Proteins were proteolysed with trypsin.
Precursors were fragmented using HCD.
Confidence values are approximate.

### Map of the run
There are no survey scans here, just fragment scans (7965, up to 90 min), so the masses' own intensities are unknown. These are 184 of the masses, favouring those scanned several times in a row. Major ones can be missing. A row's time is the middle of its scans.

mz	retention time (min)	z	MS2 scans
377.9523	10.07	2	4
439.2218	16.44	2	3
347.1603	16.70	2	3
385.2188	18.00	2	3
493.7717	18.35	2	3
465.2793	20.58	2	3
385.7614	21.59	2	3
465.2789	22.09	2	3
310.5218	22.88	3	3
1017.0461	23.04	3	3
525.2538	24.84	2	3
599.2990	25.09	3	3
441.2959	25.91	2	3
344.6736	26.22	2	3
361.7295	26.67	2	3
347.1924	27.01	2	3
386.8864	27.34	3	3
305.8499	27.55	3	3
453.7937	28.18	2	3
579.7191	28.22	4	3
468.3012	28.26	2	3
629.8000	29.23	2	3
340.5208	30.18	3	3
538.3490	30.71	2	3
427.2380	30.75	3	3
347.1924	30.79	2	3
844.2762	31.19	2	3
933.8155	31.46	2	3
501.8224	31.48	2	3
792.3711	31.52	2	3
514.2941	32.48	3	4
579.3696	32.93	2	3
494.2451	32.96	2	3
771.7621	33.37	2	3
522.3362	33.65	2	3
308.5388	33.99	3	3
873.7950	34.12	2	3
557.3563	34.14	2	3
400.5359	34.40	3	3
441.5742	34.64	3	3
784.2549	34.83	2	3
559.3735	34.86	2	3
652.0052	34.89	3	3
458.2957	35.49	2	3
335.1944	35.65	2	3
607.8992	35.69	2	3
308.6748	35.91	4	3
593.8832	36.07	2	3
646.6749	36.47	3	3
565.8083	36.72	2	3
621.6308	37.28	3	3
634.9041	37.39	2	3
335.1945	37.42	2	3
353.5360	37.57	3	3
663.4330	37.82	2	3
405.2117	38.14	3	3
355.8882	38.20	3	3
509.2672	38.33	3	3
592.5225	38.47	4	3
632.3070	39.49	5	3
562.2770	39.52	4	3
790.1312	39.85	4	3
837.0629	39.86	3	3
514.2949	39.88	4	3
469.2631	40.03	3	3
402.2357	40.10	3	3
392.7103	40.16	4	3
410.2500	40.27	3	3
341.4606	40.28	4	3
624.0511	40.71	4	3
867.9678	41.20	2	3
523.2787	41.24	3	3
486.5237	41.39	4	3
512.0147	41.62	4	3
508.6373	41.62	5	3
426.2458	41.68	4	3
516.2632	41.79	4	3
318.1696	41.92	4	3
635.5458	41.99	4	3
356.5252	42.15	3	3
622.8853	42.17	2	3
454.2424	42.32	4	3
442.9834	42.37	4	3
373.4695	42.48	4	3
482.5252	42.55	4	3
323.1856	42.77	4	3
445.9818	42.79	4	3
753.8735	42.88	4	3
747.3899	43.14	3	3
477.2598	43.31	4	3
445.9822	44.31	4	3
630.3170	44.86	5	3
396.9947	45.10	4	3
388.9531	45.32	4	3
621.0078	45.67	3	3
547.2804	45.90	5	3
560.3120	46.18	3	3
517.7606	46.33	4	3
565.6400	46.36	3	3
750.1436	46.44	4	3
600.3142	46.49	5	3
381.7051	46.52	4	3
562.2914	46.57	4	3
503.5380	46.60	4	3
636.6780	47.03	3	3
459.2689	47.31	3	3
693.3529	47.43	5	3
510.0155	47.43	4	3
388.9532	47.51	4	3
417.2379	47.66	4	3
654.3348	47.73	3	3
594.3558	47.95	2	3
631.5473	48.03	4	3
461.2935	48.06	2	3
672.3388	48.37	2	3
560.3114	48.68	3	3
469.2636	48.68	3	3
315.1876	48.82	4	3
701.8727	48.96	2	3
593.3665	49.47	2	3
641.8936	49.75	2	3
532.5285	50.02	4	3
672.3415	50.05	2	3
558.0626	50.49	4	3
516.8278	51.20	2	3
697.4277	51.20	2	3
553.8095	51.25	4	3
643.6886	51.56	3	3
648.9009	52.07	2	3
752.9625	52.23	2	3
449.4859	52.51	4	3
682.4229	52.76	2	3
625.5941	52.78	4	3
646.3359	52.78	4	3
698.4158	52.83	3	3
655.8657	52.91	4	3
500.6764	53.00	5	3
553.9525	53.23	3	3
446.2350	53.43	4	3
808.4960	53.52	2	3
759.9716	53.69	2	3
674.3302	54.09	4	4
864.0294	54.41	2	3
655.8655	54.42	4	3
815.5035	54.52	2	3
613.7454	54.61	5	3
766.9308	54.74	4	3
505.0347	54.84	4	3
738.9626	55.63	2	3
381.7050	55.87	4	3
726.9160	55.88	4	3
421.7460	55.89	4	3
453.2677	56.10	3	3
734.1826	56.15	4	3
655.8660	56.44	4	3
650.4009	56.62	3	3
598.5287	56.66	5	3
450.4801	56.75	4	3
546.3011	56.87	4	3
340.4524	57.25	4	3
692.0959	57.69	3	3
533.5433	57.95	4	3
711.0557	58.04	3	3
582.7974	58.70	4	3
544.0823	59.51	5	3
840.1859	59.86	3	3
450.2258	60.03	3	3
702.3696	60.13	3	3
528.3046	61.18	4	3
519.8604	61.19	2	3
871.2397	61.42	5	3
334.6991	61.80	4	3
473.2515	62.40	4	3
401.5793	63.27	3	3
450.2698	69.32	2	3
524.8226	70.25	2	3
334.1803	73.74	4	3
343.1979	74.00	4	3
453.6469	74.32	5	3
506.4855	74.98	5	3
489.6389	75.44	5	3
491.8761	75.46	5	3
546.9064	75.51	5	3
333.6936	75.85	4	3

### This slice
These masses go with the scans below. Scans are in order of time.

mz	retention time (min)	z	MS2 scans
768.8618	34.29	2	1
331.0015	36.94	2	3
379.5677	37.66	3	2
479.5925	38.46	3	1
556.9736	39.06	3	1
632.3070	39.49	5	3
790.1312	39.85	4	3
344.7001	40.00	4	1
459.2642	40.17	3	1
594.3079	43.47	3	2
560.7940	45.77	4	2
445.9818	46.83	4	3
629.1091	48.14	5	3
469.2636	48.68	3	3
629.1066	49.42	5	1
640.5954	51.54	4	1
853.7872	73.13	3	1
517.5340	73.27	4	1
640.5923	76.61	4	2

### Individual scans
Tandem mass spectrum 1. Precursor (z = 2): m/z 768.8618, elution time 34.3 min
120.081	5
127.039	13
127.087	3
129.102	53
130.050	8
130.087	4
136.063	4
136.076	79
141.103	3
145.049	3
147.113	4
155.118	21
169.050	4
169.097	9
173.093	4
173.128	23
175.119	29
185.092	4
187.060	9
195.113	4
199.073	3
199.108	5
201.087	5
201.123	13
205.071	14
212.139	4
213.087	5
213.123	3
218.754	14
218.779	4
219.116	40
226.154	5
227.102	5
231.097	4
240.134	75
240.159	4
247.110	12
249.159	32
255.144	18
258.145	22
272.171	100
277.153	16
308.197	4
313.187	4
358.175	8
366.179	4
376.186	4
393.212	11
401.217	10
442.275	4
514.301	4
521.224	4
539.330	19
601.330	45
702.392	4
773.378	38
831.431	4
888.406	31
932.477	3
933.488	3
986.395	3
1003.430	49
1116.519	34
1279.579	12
Annotated peaks: y1 175.119; y2 272.171; y3 401.217; y4 514.301; y5 601.330; y7 773.378; y8 888.406; y9 1003.430; y10 1116.519; y11 1279.579; b3 258.145; y2-NH3 255.144; b3-H2O 240.134; internal-SL-CO 173.128; internal-EP-CO 199.108; internal-SL 201.123; internal-EP 227.102; internal-LY-CO 249.159; internal-LY 277.153; Y immonium 136.076
Likeliest peptide: GSLYLDDGDSIEPR - 0.99

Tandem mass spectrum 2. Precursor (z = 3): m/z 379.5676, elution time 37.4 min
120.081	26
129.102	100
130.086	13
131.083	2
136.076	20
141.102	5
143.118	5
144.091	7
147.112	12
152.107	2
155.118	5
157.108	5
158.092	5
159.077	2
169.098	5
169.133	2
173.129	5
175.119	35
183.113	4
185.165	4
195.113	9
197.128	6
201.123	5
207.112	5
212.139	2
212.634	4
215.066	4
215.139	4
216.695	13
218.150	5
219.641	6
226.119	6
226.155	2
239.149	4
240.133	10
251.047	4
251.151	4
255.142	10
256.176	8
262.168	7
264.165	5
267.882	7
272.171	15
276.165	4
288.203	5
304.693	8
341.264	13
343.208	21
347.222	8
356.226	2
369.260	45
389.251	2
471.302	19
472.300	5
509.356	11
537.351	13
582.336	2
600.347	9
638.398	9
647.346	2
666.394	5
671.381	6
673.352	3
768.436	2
Annotated peaks: y1 175.119; y2 272.171; y3 343.208; y4 471.302; y5 600.347; y6 671.381; y7 768.436; b2 256.176; b3 369.260; b5 537.351; b6 666.394; y1-H2O 157.108; y1-NH3 158.092; y2-NH3 255.142; y5-H2O 582.336; b2-NH3 239.149; b2-NH3 2+ 120.081; a3 341.264; a5 509.356; a6 638.398
Likeliest peptide: RVIPAEKAPR - 0.99

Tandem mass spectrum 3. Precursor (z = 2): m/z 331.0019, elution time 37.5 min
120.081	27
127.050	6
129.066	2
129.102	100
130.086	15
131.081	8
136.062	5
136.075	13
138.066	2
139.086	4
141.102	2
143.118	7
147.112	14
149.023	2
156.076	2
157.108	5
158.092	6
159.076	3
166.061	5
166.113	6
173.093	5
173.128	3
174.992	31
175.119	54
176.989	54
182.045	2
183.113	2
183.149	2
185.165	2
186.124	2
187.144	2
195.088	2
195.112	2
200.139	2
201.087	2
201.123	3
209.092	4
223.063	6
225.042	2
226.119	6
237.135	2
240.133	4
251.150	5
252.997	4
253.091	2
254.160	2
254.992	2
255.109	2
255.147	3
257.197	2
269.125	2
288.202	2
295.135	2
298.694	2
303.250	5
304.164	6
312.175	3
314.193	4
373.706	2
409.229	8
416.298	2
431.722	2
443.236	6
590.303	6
Annotated peaks: no assignments
Likeliest peptide: no confident match

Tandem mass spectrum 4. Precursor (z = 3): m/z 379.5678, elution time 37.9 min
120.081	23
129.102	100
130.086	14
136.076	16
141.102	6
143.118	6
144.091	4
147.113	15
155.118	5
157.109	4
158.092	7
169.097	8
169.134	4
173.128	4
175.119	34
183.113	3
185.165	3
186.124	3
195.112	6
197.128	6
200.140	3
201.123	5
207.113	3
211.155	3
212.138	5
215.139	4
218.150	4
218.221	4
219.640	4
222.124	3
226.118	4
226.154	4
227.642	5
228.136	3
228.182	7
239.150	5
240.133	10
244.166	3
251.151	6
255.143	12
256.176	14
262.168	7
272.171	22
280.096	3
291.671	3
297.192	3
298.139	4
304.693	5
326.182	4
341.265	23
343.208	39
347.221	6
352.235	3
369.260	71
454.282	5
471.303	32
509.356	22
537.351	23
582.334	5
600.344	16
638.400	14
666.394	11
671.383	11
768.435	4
Same precursor as scan 2. Shared peaks include scan 2's b6, y1, y2, y3, y4, y5, y6 and y7.
Annotated peaks: y1 175.119; y2 272.171; y3 343.208; y4 471.303; y5 600.344; y6 671.383; y7 768.435; b2 256.176; b3 369.260; b5 537.351; b6 666.394; y1-H2O 157.109; y1-NH3 158.092; y2-NH3 255.143; y3-NH3 326.182; y4-NH3 454.282; y4-NH3 2+ 227.642; y5-H2O 582.334; y5-H2O 2+ 291.671; b2-NH3 239.150; b2-NH3 2+ 120.081; b3-NH3 352.235; a2 228.182; a3 341.265; a5 509.356; a6 638.400; internal-PA-CO 141.102; internal-PA 169.097; internal-KA 200.140; internal-KAP 297.192; internal-PAE 298.139
Likeliest peptide: RVIPAEKAPR - 0.99

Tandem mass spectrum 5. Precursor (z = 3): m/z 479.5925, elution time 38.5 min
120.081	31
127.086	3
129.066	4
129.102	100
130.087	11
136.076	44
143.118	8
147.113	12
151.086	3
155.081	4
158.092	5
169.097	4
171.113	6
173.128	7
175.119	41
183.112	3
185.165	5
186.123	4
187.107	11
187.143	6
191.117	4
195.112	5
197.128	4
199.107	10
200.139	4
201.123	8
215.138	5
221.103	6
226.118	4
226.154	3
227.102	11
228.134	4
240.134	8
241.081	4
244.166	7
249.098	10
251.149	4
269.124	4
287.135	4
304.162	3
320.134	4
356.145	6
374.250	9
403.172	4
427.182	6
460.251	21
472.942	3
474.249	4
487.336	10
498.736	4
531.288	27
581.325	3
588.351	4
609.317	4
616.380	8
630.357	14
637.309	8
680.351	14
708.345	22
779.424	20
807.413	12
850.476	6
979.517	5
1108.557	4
Annotated peaks: y1 175.119; y2 304.162; y4 460.251; y5 531.288; y6 630.357; b4 474.249; b5 637.309; b6 708.345; b7 807.413; y1-NH3 158.092; y2-NH3 287.135; a5 609.317; a6 680.351; a7 779.424; internal-VAG 228.134; Y immonium 136.076
Likeliest peptide: RPYGYAVVAGVER - 0.99

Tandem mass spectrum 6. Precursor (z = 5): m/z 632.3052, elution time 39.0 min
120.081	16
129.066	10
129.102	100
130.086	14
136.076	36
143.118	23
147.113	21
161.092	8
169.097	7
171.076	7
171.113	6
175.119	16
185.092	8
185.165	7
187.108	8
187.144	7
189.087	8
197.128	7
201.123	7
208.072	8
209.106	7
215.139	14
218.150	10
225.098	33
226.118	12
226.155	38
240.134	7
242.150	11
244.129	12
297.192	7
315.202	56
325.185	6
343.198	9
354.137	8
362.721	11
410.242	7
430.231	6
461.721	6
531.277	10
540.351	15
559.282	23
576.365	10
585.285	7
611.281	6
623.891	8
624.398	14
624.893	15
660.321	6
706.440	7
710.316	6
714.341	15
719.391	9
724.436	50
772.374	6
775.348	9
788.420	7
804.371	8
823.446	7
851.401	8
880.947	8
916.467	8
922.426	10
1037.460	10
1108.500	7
Annotated peaks: y1 147.113; y2 218.150; y3 315.202; y5 540.351; y7 724.436; y7 2+ 362.721; y13 2+ 719.391; y15 2+ 823.446; y16 2+ 880.947; y17 2+ 916.467; b2 129.066; b3 242.150; b4 343.198; b5 430.231; y1-H2O 129.102; y1-NH3 130.086; y2-NH3 201.123; y3-H2O 297.192; b4-H2O 325.185; internal-PSPK 410.242; Y immonium 136.076
Likeliest peptide: AGITSDKVEDM(+15.99)YADAHEAIREDPSPKPAK - 0.90

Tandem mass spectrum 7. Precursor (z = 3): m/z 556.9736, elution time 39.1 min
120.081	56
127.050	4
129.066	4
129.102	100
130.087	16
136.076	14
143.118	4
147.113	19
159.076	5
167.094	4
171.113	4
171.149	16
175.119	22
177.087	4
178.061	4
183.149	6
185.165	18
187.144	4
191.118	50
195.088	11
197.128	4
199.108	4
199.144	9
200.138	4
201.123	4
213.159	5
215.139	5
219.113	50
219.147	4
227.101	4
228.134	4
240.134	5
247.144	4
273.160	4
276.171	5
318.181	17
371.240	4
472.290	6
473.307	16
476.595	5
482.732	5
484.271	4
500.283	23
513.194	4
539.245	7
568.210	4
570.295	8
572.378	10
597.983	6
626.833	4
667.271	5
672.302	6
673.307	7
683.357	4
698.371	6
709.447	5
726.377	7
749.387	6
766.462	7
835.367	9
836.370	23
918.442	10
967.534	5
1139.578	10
Annotated peaks: y1 147.113; y5 473.307; y6 572.378; y8 766.462; y10 967.534; y10 2+ 484.271; y12 1139.578; y12 2+ 570.295; y13 2+ 626.833; b2 219.113; b3 318.181; y1-H2O 129.102; y1-NH3 130.087; a2 191.118; internal-GLG 228.134; F immonium 120.081
Likeliest peptide: AFVVIGDSNGHVGLGVK - 0.99

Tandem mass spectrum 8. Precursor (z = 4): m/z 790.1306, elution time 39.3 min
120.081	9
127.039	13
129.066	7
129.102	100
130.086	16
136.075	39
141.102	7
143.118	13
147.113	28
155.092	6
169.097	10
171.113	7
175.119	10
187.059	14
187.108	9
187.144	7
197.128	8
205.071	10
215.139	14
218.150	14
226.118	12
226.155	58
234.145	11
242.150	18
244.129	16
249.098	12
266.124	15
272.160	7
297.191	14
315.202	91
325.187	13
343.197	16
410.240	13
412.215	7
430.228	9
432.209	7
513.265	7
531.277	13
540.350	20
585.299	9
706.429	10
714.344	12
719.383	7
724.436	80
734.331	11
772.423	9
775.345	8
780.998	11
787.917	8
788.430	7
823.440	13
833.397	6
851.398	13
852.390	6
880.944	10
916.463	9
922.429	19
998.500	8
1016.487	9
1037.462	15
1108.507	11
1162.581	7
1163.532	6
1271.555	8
The same neutral mass as scan 6, in a different charge state and at about the same time. Recurring here: that scan's y2, y3, y5, y7, y13 2+, y15 2+, y16 2+ and y17 2+.
Annotated peaks: y1 147.113; y2 218.150; y3 315.202; y5 540.350; y7 724.436; y13 2+ 719.383; y14 2+ 787.917; y15 2+ 823.440; y16 2+ 880.944; y17 2+ 916.463; b2 129.066; b3 242.150; b4 343.197; b5 430.228; b8 772.423; b10 1016.487; b11 1163.532; y1-H2O 129.102; y1-NH3 130.086; y3-H2O 297.191; y7-H2O 706.429; b4-H2O 325.187; b5-H2O 412.215; internal-PA-CO 141.102; internal-GI-CO 143.118; internal-PA 169.097; internal-GI 171.113; internal-IT-CO 187.144; internal-IT-H2O 197.128; internal-IT 215.139; internal-PK 226.155; internal-DK 244.129; internal-GIT 272.160; internal-PSPK 410.240; internal-TSDK 432.209; Y immonium 136.075
Likeliest peptide: AGITSDKVEDM(+15.99)YADAHEAIREDPSPKPAK - 0.99

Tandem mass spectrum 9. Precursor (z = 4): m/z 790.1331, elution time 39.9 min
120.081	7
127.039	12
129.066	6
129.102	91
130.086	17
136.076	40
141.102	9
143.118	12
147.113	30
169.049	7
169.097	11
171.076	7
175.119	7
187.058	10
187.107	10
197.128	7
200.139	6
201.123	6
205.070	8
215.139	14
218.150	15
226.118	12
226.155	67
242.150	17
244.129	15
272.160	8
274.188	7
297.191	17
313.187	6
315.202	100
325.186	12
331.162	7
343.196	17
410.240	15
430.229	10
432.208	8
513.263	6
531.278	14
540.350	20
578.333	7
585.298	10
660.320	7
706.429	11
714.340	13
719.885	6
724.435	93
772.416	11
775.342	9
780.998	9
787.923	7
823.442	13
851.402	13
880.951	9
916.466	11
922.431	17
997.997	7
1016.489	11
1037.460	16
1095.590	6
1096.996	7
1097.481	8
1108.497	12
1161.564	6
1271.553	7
The same precursor as scan 8. Recurring here: scan 8's y2, y3, y5, y7, y14 2+, y15 2+, y16 2+ and y17 2+.
Annotated peaks: y1 147.113; y2 218.150; y3 315.202; y5 540.350; y7 724.435; y14 2+ 787.923; y15 2+ 823.442; y16 2+ 880.951; y17 2+ 916.466; y18 2+ 997.997; b2 129.066; b3 242.150; b4 343.196; b5 430.229; b8 772.416; b10 1016.489; y1-H2O 129.102; y1-NH3 130.086; y2-H2O 200.139; y2-NH3 201.123; y3-H2O 297.191; y7-H2O 706.429; b4-H2O 325.186; internal-PA-CO 141.102; internal-PA 169.097; internal-IT-H2O 197.128; internal-IT 215.139; internal-PK 226.155; internal-DK 244.129; internal-GIT 272.160; internal-SPK 313.187; internal-SDK 331.162; internal-PSPK 410.240; internal-TSDK 432.208; internal-PSPKPA 578.333; Y immonium 136.076
Likeliest peptide: AGITSDKVEDM(+15.99)YADAHEAIREDPSPKPAK - 0.99

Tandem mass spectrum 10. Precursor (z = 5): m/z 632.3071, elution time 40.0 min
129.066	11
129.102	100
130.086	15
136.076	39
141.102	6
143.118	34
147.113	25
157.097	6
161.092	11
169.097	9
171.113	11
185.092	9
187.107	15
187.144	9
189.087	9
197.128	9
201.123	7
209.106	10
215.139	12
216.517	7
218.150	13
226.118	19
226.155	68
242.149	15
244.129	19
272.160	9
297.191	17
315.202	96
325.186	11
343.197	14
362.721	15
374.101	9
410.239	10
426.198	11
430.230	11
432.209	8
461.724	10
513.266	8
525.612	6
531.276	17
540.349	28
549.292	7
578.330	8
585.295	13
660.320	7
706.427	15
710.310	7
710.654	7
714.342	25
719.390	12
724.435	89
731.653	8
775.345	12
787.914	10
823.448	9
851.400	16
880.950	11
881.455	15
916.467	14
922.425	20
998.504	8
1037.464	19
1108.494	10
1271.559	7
The same neutral mass as scan 9, at another charge and at about the same time. The peaks in common include scan 9's y1, y2, y3, y5, y7, y14 2+, y16 2+ and y17 2+.
Annotated peaks: y1 147.113; y2 218.150; y3 315.202; y5 540.349; y7 724.435; y7 2+ 362.721; y13 2+ 719.390; y14 2+ 787.914; y14 3+ 525.612; y15 3+ 549.292; y16 2+ 880.950; y17 2+ 916.467; b2 129.066; b3 242.149; b4 343.197; b5 430.230; y1-H2O 129.102; y1-NH3 130.086; y2-NH3 201.123; y3-H2O 297.191; y7-H2O 706.427; b4-H2O 325.186; internal-PA-CO 141.102; internal-GI-CO 143.118; internal-PS-CO 157.097; internal-TS-CO 161.092; internal-PA 169.097; internal-GI 171.113; internal-PS 185.092; internal-IT-CO 187.144; internal-TS 189.087; internal-IT-H2O 197.128; internal-IT 215.139; internal-PK 226.155; internal-DK 244.129; internal-GIT 272.160; internal-PSPK 410.239; internal-TSDK 432.209; internal-PSPKPA 578.330; Y immonium 136.076; y16 2+ 13C 881.455
Likeliest peptide: AGITSDKVEDM(+15.99)YADAHEAIREDPSPKPAK - 0.99

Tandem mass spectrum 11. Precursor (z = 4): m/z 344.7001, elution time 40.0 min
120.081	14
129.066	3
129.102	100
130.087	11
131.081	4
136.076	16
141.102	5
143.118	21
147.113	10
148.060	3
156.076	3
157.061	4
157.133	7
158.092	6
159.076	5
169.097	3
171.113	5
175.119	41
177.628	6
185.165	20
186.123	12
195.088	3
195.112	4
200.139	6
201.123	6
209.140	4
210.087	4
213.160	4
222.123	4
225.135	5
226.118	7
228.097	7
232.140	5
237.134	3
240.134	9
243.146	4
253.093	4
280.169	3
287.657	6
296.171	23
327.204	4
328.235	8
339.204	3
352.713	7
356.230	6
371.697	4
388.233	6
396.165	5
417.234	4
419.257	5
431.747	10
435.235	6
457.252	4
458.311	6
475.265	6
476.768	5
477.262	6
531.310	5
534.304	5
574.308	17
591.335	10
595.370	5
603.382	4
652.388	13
Annotated peaks: y1 175.119; y4 591.335; y4 2+ 296.171; y5 2+ 352.713; y6 2+ 388.233; y7 2+ 431.747; y8 2+ 475.265; b2 186.123; b3 243.146; b4 356.230; y1-NH3 158.092; y4-NH3 574.308; y4-NH3 2+ 287.657; b2-NH3 169.097; b3-H2O 225.135; b3-NH3 226.118; b4-NH3 339.204; a4 328.235; Y immonium 136.076
Likeliest peptide: GKGIASSALPYRR - 0.99

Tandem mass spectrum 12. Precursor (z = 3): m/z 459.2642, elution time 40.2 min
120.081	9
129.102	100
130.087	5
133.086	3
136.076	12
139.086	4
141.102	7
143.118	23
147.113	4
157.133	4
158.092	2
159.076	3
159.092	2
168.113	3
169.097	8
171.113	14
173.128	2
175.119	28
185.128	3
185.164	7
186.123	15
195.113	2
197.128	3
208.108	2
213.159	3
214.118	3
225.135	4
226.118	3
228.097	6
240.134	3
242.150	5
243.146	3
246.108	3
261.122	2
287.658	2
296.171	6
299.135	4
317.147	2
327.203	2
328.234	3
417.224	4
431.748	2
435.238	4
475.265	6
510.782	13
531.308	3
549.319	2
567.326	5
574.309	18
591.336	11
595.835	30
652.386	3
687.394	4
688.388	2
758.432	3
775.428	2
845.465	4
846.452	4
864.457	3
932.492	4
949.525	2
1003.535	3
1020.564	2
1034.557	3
The same neutral mass as scan 11, in a different charge state and at about the same time. The peaks in common include scan 11's b2, b3, y1, y4, y4 2+, y7 2+ and y8 2+.
Annotated peaks: y1 175.119; y4 591.336; y4 2+ 296.171; y7 2+ 431.748; y8 949.525; y8 2+ 475.265; y9 1020.564; y9 2+ 510.782; y10 2+ 567.326; y11 2+ 595.835; b2 186.123; b3 243.146; y1-NH3 158.092; y4-NH3 574.309; y4-NH3 2+ 287.658; y5-NH3 687.394; y6-NH3 758.432; y7-NH3 845.465; y8-NH3 932.492; y9-NH3 1003.535; b2-H2O 168.113; b2-NH3 169.097; b3-H2O 225.135; b3-NH3 226.118; internal-GI-CO 143.118; internal-IA-CO 157.133; internal-AS 159.076; internal-GI 171.113; internal-IA 185.128; internal-ASS-H2O 228.097; internal-GIA 242.150; internal-ASS 246.108; internal-PY 261.122; internal-ASSA 317.147; internal-PYR 417.224; Y immonium 136.076
Likeliest peptide: GKGIASSALPYRR - 0.99

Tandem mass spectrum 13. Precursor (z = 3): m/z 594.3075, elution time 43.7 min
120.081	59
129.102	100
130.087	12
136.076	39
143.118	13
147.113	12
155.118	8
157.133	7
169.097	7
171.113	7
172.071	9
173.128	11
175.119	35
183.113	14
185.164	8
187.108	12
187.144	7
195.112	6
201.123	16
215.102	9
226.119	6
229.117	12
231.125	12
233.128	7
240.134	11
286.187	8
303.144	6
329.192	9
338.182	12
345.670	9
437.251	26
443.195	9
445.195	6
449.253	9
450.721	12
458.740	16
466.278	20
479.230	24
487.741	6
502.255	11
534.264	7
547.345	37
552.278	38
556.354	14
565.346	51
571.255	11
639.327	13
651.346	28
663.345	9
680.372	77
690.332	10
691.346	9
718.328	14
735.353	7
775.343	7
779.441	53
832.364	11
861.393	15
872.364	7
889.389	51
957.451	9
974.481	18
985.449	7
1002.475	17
Annotated peaks: y1 147.113; y3 466.278; y4 565.346; y5 680.372; y6 779.441; b3 172.071; b5 443.195; b6 571.255; b7 718.328; b8 832.364; b9 889.389; b9 2+ 445.195; b10 1002.475; y1-H2O 129.102; y1-NH3 130.087; y2-NH3 286.187; y3-NH3 449.253; y5-NH3 663.345; b9-NH3 872.364; b10-NH3 985.449; a7 690.332; a9 861.393; a10 974.481; internal-GL-CO 143.118; internal-GL 171.113; internal-VD-CO 187.108; internal-VD 215.102; internal-DVYR 534.264; F immonium 120.081; Y immonium 136.076
Likeliest peptide: GGGDRQFNGLVDVYRK - 0.99

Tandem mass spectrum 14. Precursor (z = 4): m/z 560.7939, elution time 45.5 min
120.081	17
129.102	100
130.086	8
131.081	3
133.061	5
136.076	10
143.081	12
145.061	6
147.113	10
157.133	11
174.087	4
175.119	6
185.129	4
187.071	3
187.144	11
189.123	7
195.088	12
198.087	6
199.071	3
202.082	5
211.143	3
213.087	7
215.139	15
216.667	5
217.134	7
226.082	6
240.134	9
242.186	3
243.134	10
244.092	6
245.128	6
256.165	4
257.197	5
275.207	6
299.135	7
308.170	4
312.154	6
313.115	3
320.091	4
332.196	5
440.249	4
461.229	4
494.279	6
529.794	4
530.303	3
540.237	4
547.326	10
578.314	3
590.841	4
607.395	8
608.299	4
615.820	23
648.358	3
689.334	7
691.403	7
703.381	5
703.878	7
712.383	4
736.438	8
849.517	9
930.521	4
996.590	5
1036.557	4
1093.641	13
Annotated peaks: no assignments
Likeliest peptide: no confident match
Several fragments fit a peptide of similar m/z: AAIENSPFLEGFKKK [z=3] - b2 143.081; y1 147.113; b3 256.165; y2 275.207; y5 607.395; y6 736.438; y7 849.517; y8 996.590; y9 1093.641

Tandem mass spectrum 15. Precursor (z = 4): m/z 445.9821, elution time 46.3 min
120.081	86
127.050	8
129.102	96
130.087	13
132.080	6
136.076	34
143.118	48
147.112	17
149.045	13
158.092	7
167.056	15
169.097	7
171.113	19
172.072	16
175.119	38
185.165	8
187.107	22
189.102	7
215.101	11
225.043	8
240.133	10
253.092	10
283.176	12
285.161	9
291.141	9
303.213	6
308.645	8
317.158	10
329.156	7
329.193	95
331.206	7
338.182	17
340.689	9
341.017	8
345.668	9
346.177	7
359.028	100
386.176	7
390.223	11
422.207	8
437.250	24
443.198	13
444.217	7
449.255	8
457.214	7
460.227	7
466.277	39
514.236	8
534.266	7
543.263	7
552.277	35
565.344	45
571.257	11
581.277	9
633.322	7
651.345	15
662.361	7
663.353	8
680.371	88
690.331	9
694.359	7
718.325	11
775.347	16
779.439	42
The same neutral mass as scan 13, at another charge, but 3 min later. Recurring here: that scan's b5, b6, b7, y1, y3, y4, y5 and y6.
Annotated peaks: y1 147.112; y2 303.213; y3 466.277; y4 565.344; y4 2+ 283.176; y5 680.371; y5 2+ 340.689; y6 779.439; y6 2+ 390.223; b3 172.072; b5 443.198; b6 571.257; b7 718.325; y1-H2O 129.102; y1-NH3 130.087; y5-H2O 662.361; a6 543.263; a7 690.331; internal-GDR 329.156; internal-GGDR 386.176; internal-GDRQ 457.214; internal-DVYR 534.266; F immonium 120.081; Y immonium 136.076
Likeliest peptide: GGGDRQFNGLVDVYRK - 0.99

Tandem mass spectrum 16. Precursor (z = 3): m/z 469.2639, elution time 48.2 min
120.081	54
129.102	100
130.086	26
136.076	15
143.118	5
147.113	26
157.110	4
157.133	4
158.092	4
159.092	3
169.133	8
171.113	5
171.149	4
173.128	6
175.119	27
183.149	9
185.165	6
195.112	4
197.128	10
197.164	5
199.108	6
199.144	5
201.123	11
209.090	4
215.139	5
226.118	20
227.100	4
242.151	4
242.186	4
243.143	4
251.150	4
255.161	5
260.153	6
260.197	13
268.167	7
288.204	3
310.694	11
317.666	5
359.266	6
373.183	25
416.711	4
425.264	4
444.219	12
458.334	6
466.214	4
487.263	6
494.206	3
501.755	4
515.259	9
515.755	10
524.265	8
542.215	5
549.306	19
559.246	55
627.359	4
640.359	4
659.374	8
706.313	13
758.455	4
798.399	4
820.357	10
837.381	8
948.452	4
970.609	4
Annotated peaks: y1 147.113; y2 260.197; y3 359.266; y4 458.334; b3 373.183; b4 444.219; b5 559.246; b6 706.313; b7 820.357; b8 948.452; b9 2+ 524.265; y1-H2O 129.102; y1-NH3 130.086; y2-H2O 242.186; b5-NH3 542.215; b8-NH3 2+ 466.214; b9-H2O 2+ 515.259; b9-NH3 2+ 515.755; internal-VV-CO 171.149; internal-VV 199.144; internal-NK 243.143; F immonium 120.081
Likeliest peptide: RTDADFNKVVLK - 0.99

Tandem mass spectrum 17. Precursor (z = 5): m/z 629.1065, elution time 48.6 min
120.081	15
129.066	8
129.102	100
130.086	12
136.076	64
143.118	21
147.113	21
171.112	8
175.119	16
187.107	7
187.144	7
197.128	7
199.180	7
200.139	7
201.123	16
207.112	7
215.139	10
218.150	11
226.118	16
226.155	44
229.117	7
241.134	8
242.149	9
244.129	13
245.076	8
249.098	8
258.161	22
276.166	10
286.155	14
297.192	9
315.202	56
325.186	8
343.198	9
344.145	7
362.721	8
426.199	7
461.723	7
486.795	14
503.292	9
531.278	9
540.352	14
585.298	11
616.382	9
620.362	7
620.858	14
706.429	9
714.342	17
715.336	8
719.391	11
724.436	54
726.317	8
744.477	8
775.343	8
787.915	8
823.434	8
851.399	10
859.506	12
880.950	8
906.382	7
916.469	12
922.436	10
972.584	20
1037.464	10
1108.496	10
Relative to scan 6, this peptide measures about 15.99 Da lighter. Recurring here: that scan's y3, y5, y7, y7 2+, y13 2+, y15 2+, y16 2+ and y17 2+.
Annotated peaks: y1 147.113; y2 218.150; y3 315.202; y5 540.352; y7 724.436; y7 2+ 362.721; y13 2+ 719.391; y14 2+ 787.915; y15 2+ 823.434; y16 2+ 880.950; y17 2+ 916.469; b2 129.066; b3 242.149; b4 343.198; y1-H2O 129.102; y1-NH3 130.086; y2-H2O 200.139; y2-NH3 201.123; y3-H2O 297.192; y7-H2O 706.429; b4-H2O 325.186; b15-H2O 2+ 775.343; internal-VED 344.145; Y immonium 136.076
Likeliest peptide: AGITSDKVEDMYADAHEAIREDPSPKPAK - 0.90

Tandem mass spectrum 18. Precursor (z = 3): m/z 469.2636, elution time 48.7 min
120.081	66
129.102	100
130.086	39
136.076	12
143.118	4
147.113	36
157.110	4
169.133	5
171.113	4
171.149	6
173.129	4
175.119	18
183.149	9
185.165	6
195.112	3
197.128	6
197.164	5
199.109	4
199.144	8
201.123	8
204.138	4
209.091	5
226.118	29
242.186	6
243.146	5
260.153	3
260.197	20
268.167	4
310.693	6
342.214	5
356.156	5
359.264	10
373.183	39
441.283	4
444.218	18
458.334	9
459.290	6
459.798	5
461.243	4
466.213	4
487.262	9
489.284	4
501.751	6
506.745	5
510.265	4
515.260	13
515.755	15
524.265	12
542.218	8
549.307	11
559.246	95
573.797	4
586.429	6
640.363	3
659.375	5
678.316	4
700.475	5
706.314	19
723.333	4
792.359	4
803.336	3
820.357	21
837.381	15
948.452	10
The same precursor as scan 16 and at about the same time. Shared peaks include that scan's b6, b7, b8, b9 2+, y1, y2, y3 and y4.
Annotated peaks: y1 147.113; y2 260.197; y3 359.264; y4 458.334; y5 586.429; y6 700.475; b3 373.183; b4 444.218; b5 559.246; b6 706.314; b7 820.357; b8 948.452; b9 2+ 524.265; b10 2+ 573.797; y1-H2O 129.102; y1-NH3 130.086; y2-H2O 242.186; b3-NH3 356.156; b5-NH3 542.218; b7-NH3 803.336; b8-NH3 2+ 466.213; b9-H2O 2+ 515.260; b9-NH3 2+ 515.755; a6 678.316; a7 792.359; internal-VV-CO 171.149; internal-VV 199.144; internal-NK 243.146; internal-NKV 342.214; internal-NKVV 441.283; internal-FNKV 489.284; F immonium 120.081
Likeliest peptide: RTDADFNKVVLK - 0.99

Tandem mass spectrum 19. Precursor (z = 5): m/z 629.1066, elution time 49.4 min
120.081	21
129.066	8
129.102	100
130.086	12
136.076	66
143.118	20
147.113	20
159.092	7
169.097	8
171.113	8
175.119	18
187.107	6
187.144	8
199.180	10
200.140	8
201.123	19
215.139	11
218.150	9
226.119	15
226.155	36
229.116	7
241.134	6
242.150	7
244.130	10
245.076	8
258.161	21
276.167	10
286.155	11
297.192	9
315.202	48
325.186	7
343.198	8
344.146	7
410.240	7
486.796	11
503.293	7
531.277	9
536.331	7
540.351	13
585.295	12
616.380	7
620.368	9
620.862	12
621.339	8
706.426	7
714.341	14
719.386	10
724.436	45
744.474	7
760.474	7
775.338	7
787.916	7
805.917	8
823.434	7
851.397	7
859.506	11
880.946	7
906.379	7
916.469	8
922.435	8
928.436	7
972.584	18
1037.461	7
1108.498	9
The same precursor as scan 17. Shared peaks include that scan's y3, y5, y7, y13 2+, y14 2+, y15 2+, y16 2+ and y17 2+.
Annotated peaks: y1 147.113; y2 218.150; y3 315.202; y5 540.351; y7 724.436; y13 2+ 719.386; y14 2+ 787.916; y15 2+ 823.434; y16 2+ 880.946; y17 2+ 916.469; b2 129.066; b3 242.150; b4 343.198; y1-H2O 129.102; y1-NH3 130.086; y2-H2O 200.140; y2-NH3 201.123; y3-H2O 297.192; y7-H2O 706.426; b4-H2O 325.186; b15-H2O 2+ 775.338; internal-VED 344.146; internal-PSPK 410.240; Y immonium 136.076
Likeliest peptide: AGITSDKVEDMYADAHEAIREDPSPKPAK - 0.90

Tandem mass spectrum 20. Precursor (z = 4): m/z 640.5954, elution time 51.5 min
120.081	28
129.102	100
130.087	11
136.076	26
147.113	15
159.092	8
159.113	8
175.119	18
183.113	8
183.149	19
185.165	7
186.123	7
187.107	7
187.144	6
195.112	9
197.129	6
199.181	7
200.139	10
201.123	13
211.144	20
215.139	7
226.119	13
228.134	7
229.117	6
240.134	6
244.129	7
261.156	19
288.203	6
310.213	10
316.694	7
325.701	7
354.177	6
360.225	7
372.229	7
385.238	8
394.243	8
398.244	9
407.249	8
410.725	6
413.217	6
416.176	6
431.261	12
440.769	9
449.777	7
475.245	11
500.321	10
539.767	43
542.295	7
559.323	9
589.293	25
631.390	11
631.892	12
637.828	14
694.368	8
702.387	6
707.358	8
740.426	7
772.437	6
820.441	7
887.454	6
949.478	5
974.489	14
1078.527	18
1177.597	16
Annotated peaks: y1 147.113; y2 261.156; y3 360.225; y4 431.261; y5 559.323; y7 772.437; y8 887.454; y9 974.489; b6 707.358; b7 820.441; b7 2+ 410.725; b8 949.478; b8 2+ 475.245; b9 1078.527; b9 2+ 539.767; b10 1177.597; b11 2+ 637.828; b12 2+ 694.368; y1-H2O 129.102; y1-NH3 130.087; y2-NH3 244.129; y5-NH3 542.295; internal-VPL 310.213; internal-NVQA 413.217; internal-VSDN 416.176
Likeliest peptide: GHRVEQIEEVPLVVSDNVQAVNK - 0.99

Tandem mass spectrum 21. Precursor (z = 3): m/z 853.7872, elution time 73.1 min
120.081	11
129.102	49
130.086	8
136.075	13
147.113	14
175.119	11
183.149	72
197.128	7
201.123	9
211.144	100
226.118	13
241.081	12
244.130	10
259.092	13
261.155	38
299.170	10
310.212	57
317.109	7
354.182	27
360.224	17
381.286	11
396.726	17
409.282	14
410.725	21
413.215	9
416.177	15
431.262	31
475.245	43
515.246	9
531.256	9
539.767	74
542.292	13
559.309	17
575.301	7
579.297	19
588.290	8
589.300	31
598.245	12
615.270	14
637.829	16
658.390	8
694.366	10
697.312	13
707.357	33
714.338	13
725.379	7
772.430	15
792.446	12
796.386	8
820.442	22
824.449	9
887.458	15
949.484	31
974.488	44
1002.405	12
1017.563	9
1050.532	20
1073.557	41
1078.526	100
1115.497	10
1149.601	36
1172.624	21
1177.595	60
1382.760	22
Same neutral mass as scan 20, in a different charge state, but 22 min later. The peaks in common include scan 20's b12 2+, y1, y2, y3, y4, y7, y8 and y9.
Annotated peaks: y1 147.113; y2 261.155; y3 360.224; y4 431.262; y6 658.390; y7 772.430; y8 887.458; y9 974.488; y10 1073.557; y11 1172.624; y13 1382.760; b5 579.297; b6 707.357; b6 2+ 354.182; b7 820.442; b7 2+ 410.725; b8 949.484; b8 2+ 475.245; b9 1078.526; b9 2+ 539.767; b10 1177.595; b10 2+ 589.300; b11 2+ 637.829; b12 2+ 694.366; y1-H2O 129.102; y1-NH3 130.086; y2-NH3 244.130; y5-NH3 542.292; b9-NH3 2+ 531.256; a7 792.446; a9 1050.532; a10 1149.601; internal-PL-CO 183.149; internal-VP 197.128; internal-PL 211.144; internal-EE-H2O 241.081; internal-EE 259.092; internal-VQA 299.170; internal-VPL 310.212; internal-SDN 317.109; internal-VPLV 409.282; internal-NVQA 413.215; internal-VSDN 416.177
Likeliest peptide: GHRVEQIEEVPLVVSDNVQAVNK - 0.99

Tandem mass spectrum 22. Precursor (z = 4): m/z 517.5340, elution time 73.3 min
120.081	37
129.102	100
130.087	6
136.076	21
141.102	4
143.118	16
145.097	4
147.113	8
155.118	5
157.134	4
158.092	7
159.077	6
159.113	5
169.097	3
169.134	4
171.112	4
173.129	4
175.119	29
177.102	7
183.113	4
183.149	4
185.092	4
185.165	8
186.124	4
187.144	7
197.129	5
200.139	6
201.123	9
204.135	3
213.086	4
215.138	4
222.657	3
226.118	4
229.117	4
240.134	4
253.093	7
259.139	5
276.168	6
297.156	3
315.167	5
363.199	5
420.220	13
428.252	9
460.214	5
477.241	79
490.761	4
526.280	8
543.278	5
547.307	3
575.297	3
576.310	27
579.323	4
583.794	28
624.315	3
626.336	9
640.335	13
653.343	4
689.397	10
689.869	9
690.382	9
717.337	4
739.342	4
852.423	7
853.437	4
Annotated peaks: y1 175.119; y2 276.168; y3 363.199; y4 420.220; y5 477.241; y6 576.310; y7 689.397; b3 315.167; b4 428.252; b5 543.278; b10 2+ 526.280; b11 2+ 583.794; b12 2+ 640.335; b13 2+ 689.869; y1-NH3 158.092; y2-NH3 259.139; y5-NH3 460.214; b3-H2O 297.156; a2 159.077; internal-KG 186.124; internal-AK 200.139; internal-ID-CO 201.123; internal-ID 229.117; internal-HD 253.093
Likeliest peptide: DAKIDKGSVHDIVLVGGSTR - 0.99

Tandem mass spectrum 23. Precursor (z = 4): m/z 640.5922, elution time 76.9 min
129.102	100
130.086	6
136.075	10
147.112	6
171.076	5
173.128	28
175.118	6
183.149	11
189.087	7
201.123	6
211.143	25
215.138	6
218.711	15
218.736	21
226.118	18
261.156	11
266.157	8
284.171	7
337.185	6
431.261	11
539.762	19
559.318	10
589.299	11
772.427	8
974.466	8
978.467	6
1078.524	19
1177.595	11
Same neutral mass as scan 21, in a different charge state, but 4 min later. The peaks in common include scan 21's b9, b9 2+, b10, b10 2+, y1, y2, y4 and y7.
Annotated peaks: y1 147.112; y2 261.156; y4 431.261; y5 559.318; y7 772.427; b9 1078.524; b9 2+ 539.762; b10 1177.595; b10 2+ 589.299; y1-H2O 129.102; y1-NH3 130.086
Likeliest peptide: GHRVEQIEEVPLVVSDNVQAVNK - 0.90

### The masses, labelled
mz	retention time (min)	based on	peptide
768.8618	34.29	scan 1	GSLYLDDGDSIEPR
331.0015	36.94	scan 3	unlabelled
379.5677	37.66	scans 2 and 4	RVIPAEKAPR
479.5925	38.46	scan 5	RPYGYAVVAGVER
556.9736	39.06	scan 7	AFVVIGDSNGHVGLGVK
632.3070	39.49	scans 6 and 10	AGITSDKVEDM(+15.99)YADAHEAIREDPSPKPAK
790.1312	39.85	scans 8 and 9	AGITSDKVEDM(+15.99)YADAHEAIREDPSPKPAK
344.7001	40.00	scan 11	GKGIASSALPYRR
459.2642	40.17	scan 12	GKGIASSALPYRR
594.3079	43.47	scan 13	GGGDRQFNGLVDVYRK
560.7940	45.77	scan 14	unlabelled
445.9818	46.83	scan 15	GGGDRQFNGLVDVYRK
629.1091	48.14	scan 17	AGITSDKVEDMYADAHEAIREDPSPKPAK
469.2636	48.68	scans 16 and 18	RTDADFNKVVLK
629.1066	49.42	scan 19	AGITSDKVEDMYADAHEAIREDPSPKPAK
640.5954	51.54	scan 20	GHRVEQIEEVPLVVSDNVQAVNK
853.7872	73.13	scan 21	GHRVEQIEEVPLVVSDNVQAVNK
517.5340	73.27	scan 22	DAKIDKGSVHDIVLVGGSTR
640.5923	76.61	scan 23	GHRVEQIEEVPLVVSDNVQAVNK